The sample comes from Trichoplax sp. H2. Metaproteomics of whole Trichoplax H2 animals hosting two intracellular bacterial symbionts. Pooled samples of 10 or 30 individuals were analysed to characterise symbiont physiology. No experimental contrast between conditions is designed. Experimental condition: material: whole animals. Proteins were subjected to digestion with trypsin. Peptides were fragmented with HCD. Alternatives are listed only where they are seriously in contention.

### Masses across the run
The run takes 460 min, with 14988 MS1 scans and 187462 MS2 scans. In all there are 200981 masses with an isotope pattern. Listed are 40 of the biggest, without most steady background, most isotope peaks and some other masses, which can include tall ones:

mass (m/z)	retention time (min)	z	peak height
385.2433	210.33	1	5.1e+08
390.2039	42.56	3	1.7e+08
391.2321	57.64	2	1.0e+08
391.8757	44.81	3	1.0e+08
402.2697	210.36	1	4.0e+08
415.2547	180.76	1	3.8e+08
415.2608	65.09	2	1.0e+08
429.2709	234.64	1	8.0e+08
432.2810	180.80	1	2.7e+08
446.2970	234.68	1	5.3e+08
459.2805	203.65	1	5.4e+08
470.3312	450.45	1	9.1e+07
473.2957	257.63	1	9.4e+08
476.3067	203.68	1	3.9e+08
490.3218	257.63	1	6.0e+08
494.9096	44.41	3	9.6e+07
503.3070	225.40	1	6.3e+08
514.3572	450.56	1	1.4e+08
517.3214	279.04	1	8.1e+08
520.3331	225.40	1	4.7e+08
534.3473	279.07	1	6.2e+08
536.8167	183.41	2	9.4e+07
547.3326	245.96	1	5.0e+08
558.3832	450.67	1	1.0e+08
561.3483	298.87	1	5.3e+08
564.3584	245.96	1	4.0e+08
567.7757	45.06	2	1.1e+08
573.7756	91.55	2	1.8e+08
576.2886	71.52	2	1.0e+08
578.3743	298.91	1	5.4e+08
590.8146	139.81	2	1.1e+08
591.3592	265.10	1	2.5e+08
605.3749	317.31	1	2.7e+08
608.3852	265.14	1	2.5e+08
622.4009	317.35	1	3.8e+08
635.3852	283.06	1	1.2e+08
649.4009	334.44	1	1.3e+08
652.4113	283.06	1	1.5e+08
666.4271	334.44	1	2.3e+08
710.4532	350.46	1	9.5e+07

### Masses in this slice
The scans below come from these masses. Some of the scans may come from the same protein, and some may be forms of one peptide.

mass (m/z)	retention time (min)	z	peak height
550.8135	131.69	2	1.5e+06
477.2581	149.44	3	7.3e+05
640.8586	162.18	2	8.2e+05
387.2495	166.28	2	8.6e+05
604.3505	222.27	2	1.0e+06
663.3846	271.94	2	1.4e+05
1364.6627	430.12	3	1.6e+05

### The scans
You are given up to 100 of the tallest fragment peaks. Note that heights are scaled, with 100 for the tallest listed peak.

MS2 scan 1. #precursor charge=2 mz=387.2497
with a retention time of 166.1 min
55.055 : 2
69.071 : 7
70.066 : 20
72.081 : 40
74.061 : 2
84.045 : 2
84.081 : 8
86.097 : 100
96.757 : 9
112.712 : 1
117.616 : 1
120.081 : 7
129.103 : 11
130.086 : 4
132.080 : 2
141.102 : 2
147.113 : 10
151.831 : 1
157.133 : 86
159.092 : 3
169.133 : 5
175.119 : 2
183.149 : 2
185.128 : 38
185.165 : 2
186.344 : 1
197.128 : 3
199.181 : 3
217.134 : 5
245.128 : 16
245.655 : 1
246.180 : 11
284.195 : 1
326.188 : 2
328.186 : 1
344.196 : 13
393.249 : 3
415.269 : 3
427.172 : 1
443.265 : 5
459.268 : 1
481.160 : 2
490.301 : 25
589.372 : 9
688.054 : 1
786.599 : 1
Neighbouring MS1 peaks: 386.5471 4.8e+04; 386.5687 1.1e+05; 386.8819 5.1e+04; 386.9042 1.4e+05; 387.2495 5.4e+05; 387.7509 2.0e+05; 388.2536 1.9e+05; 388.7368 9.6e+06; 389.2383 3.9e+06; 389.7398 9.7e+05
Call: AIVPFVK
Probability correct: 99%
Matched peaks: immonium P 70.066 | immonium V 72.081 | immonium K-17 84.081 | immonium L/I 86.097 | immonium F 120.081 | y1-18 129.103 | y1-17 130.086 | y1 147.113 | a2 157.133 | int. VP-28 169.133 | b2 185.128 | int. VP 197.128 | int. PF-28 217.134 | int. PF 245.128 | y4^2 245.655 | y2 246.180 | b3 284.195 | int. VPF 344.196 | y3 393.249 | int. VPFV 443.265 | y4 490.301 | y5 589.372

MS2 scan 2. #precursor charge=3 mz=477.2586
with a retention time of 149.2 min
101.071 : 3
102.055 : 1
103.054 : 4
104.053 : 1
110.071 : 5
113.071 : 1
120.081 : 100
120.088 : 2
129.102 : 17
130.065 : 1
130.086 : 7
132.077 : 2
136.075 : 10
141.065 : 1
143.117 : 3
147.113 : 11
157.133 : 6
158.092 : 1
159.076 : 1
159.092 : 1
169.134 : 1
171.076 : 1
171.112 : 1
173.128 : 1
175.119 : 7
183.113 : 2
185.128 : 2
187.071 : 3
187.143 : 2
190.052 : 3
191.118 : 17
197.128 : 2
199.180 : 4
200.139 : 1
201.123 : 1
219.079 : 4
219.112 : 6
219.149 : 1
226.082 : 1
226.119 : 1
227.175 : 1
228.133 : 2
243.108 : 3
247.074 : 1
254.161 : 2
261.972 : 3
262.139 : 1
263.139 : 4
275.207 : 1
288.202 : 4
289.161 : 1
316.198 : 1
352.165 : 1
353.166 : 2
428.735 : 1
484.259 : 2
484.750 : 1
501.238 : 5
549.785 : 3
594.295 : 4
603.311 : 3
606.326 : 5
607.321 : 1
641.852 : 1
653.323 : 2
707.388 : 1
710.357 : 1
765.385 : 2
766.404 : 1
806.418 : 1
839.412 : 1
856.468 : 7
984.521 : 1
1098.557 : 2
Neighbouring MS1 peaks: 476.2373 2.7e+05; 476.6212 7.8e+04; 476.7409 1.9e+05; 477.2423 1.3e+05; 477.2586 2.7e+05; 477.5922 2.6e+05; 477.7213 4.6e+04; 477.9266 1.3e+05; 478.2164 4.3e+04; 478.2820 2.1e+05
Call: FALNQPRPPFDK
Probability correct: 99%
Matched peaks: immonium Q 101.071 | immonium F 120.081 | y1-18 129.102 | y1-17 130.086 | y1 147.113 | int. AL-28 157.133 | int. AL 185.128 | a2 191.118 | int. LN-28 200.139 | b2 219.112 | int. QP 226.119 | int. LN 228.133 | int. NQ 243.108 | int. PR 254.161 | y2 262.139 | y7^2 428.735 | y9^2 549.785 | y5 603.311 | y10^2 606.326 | y11^2 641.852 | int. PRPPFD 710.357 | y7 856.468 | y8 984.521 | y9 1098.557

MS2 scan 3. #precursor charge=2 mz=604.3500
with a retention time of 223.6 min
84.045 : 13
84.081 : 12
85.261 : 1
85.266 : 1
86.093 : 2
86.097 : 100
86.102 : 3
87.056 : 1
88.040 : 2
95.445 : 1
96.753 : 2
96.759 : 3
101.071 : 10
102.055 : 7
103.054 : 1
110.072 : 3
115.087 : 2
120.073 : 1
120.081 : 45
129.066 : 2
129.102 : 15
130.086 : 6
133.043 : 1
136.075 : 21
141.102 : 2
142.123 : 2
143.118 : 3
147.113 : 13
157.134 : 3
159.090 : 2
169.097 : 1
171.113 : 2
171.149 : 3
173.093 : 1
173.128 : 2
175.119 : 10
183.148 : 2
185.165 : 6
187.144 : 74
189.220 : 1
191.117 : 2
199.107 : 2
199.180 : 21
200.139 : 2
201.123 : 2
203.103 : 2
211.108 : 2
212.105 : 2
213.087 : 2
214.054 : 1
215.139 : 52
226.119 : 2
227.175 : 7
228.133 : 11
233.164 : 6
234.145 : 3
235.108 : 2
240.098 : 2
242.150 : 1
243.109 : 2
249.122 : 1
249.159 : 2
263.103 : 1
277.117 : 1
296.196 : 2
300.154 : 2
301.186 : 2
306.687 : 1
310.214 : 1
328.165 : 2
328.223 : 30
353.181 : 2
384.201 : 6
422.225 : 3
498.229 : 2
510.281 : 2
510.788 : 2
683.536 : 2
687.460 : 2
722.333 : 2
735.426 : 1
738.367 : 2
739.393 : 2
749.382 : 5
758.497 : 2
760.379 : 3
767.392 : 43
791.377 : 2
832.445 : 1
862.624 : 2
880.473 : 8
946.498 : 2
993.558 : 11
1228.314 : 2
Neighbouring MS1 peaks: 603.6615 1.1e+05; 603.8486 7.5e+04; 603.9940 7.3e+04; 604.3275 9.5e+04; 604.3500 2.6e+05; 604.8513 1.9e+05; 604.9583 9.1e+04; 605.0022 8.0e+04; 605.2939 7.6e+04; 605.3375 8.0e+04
Call: TILIPTFSTSK
Probability correct: 99%
Matched peaks: immonium K-17 84.081 | immonium L/I 86.097 | immonium F 120.081 | y1-18 129.102 | y1-17 130.086 | y1 147.113 | int. PT-28 171.113 | a2 187.144 | int. PT 199.107 | int. IL-28 199.180 | b2 215.139 | int. IL 227.175 | y2 234.145 | int. FS 235.108 | int. TF 249.122 | b3-18 310.214 | b3 328.223 | y7^2 384.201 | y4 422.225 | y7-18 749.382 | y7 767.392 | y8 880.473 | y9 993.558

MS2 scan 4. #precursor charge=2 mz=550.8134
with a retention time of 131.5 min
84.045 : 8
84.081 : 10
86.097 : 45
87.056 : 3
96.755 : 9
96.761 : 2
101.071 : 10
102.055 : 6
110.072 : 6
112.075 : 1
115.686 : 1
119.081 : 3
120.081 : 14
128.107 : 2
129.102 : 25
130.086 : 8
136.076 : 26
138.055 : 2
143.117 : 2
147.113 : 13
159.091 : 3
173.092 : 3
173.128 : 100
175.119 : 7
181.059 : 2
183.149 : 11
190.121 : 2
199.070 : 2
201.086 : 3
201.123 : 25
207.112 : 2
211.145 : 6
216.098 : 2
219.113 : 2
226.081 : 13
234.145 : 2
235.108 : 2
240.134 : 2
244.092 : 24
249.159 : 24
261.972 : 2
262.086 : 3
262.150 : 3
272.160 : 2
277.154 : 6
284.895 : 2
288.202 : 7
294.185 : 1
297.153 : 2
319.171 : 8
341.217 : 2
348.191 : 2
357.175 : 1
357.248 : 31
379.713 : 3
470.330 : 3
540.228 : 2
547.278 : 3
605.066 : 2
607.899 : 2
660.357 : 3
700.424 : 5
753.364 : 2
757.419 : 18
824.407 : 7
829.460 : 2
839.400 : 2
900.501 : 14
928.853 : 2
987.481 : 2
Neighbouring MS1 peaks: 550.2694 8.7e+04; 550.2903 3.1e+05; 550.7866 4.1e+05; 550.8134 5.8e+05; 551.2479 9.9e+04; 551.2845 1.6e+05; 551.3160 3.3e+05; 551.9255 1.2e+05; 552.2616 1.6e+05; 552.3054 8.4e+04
Call: TVAETEIPLK
Probability correct: 99%
Matched peaks: immonium E-18 84.045 | immonium K-17 84.081 | immonium L/I 86.097 | immonium E 102.055 | y1-18 129.102 | y1-17 130.086 | y1 147.113 | int. AE-28 173.092 | a2 173.128 | int. IP-28 183.149 | int. AE 201.086 | b2 201.123 | int. IP 211.145 | b3 272.160 | y3 357.248 | y4 470.330 | y6 700.424 | y7 829.460 | y8 900.501

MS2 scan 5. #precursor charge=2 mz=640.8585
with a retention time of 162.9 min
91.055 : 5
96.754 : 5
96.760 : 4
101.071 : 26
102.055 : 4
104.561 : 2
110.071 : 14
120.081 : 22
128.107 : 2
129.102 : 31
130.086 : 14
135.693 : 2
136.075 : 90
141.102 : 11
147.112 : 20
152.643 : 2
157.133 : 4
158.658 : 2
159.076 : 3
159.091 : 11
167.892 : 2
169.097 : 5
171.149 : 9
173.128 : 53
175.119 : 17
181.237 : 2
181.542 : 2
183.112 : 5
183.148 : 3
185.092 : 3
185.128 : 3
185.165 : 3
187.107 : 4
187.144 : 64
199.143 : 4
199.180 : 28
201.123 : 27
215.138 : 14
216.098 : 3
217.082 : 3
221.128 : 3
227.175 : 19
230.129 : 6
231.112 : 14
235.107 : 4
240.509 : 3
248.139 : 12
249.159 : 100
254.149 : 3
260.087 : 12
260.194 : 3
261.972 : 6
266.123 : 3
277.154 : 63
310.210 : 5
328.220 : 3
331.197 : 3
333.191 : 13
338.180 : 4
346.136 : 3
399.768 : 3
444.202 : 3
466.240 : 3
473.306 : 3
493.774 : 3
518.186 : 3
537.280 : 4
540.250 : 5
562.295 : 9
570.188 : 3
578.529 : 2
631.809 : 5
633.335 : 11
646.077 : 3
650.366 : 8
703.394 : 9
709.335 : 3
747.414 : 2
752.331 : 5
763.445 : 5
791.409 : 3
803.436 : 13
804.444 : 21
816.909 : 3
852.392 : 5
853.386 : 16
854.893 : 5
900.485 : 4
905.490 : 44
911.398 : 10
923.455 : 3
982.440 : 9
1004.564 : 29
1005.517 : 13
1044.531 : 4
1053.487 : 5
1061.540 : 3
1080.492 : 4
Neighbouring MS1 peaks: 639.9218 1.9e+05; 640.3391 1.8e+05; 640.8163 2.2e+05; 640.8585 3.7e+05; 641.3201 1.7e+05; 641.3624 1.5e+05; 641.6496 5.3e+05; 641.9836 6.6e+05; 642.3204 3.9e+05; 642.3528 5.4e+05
Call: YLVTTTENVLK
Probability correct: 99%
Matched peaks: immonium E 102.055 | y1-18 129.102 | y1-17 130.086 | immonium Y 136.075 | y1 147.112 | a2 249.159 | y2 260.194 | b2 277.154 | y4 473.306 | y9-18^2 493.774 | y6 703.394 | y7 804.444 | y8 905.490 | y9 1004.564

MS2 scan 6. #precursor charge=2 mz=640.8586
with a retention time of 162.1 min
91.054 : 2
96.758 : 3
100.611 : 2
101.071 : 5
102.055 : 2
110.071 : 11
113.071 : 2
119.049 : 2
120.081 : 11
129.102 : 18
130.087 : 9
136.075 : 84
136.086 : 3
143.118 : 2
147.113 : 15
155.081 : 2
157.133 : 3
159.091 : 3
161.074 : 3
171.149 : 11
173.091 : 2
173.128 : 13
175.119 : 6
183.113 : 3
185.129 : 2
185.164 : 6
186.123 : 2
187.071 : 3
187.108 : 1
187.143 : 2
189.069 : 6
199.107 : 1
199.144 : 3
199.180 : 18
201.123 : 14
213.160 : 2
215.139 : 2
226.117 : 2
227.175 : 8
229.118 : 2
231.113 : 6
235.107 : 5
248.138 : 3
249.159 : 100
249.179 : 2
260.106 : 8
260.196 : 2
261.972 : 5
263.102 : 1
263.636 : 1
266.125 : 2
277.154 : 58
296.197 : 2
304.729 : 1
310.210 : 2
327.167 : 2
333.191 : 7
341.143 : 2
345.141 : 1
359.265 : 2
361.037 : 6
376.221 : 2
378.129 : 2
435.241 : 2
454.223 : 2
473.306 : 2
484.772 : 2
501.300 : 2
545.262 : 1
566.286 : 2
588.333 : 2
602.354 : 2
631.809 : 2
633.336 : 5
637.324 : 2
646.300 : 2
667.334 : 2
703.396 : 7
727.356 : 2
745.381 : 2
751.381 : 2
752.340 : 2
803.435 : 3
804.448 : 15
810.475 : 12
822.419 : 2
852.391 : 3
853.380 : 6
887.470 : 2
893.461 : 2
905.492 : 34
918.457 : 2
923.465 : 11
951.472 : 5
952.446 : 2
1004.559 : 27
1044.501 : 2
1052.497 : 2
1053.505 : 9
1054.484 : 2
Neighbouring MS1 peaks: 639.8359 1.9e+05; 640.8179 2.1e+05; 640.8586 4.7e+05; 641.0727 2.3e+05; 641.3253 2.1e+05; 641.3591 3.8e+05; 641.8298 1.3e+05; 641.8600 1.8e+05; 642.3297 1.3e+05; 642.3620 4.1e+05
The same precursor as scan 5. The peaks in common include scan 5's b2, y1, y2, y4, y6, y7, y8 and y9.
Call: YLVTTTENVLK
Probability correct: 99%
Matched peaks: immonium E 102.055 | y1-18 129.102 | y1-17 130.087 | immonium Y 136.075 | y1 147.113 | int. VT-28 173.128 | int. VT-18 183.113 | int. LV-28 185.164 | int. VT 201.123 | int. LV 213.160 | a2 249.159 | y2 260.196 | b2 277.154 | int. TEN 345.141 | y3 359.265 | b3 376.221 | y4 473.306 | y5 602.354 | y6 703.396 | y7 804.448 | y8 905.492 | y9 1004.559

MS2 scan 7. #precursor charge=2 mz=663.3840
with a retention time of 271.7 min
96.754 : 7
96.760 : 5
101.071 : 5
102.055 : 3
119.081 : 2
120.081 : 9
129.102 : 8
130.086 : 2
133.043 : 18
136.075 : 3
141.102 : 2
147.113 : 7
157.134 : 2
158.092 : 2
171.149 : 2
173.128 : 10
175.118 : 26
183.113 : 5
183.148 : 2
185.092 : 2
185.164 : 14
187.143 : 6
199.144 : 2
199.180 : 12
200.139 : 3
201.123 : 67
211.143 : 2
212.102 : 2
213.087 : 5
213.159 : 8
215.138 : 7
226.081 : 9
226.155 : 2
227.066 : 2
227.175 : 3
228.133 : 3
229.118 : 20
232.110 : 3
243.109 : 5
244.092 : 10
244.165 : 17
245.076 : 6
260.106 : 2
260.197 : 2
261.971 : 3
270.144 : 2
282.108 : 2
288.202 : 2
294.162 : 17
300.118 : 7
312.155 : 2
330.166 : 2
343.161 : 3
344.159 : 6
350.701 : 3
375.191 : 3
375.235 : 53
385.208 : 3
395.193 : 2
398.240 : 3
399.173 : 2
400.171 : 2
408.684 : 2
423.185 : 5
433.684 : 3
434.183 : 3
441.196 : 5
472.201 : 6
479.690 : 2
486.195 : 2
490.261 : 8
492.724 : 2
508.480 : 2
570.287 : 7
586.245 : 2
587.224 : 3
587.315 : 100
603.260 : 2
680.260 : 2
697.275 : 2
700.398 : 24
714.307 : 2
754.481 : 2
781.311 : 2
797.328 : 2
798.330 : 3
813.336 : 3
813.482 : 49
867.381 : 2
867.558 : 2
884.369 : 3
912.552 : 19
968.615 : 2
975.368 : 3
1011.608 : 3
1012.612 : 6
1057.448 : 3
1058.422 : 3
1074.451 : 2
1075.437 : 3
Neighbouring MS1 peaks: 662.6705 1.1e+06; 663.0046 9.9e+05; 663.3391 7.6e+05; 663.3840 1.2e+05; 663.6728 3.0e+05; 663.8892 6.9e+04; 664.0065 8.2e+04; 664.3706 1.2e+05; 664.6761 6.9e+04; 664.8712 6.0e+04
Call: EDITINGLLIPK
Probability correct: 60%
Matched peaks: a1 102.055 | y1-18 129.102 | y1-17 130.086 | y1 147.113 | y2-18 226.155 | b2-18 227.066 | y2 244.165 | b2 245.076 | a3 330.166 | b4-18 441.196 | y7 754.481 | y8 867.558 | y9 968.615
Further peaks fit a co-eluting peptide: DLNENQTC(+57.02)VVILPDSIR, 3+, precursor 662.67. Ions: y1 175.118 | b2 229.118 | y2 288.202 | b3 343.161 | y3 375.235 | b4 472.201 | y4 490.261 | b5 586.245 | y5 587.315 | y6 700.398 | b6 714.307 | y7 813.482 | y8 912.552 | b9 1074.451

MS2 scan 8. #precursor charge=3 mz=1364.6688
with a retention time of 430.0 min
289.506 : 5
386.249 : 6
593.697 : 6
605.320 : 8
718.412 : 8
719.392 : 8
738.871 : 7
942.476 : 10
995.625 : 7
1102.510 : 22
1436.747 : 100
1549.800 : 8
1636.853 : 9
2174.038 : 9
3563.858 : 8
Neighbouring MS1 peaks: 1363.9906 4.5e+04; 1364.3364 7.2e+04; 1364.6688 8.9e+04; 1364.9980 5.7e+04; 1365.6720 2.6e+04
Call: LRDEIDSLC(+57.02)PDANSIDYDTLFSLPYLDMVISETLR selected as M+2
Probability correct: 55%
Matched peaks: y5 605.320 | y6 718.412 | b8 942.476 | b9 1102.510 | y12 1436.747 | y13 1549.800 | y14 1636.853

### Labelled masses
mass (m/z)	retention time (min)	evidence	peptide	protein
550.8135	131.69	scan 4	TVAETEIPLK	Cytochrome P450 (B3RXG1)
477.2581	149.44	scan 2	FALNQPRPPFDK	Cytochrome P450 (B3RXG1)
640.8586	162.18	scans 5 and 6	YLVTTTENVLK	Cytochrome P450 (B3RXG1)
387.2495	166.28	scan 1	AIVPFVK	Cytochrome P450 (B3RXG1)
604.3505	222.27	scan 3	TILIPTFSTSK	Cytochrome P450 (B3RXG1)
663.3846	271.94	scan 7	EDITINGLLIPK (uncertain)	Cytochrome P450 (B3RXG1), if the peptide is right
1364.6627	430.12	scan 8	LRDEIDSLC(+57.02)PDANSIDYDTLFSLPYLDMVISETLR selected as M+2 (uncertain)	Cytochrome P450 (B3RXG1), if the peptide is right

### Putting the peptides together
- Scans 1, 2, 3, 4, 5 and 6: 5 peptides of Cytochrome P450 (TRIADDRAFT_24953, B3RXG1, Trichoplax adhaerens). These scans cover residues 109-120, 135-145, 148-154, 249-259 and 465-474 of its 495 residues. Scans 7 and 8 may belong here too.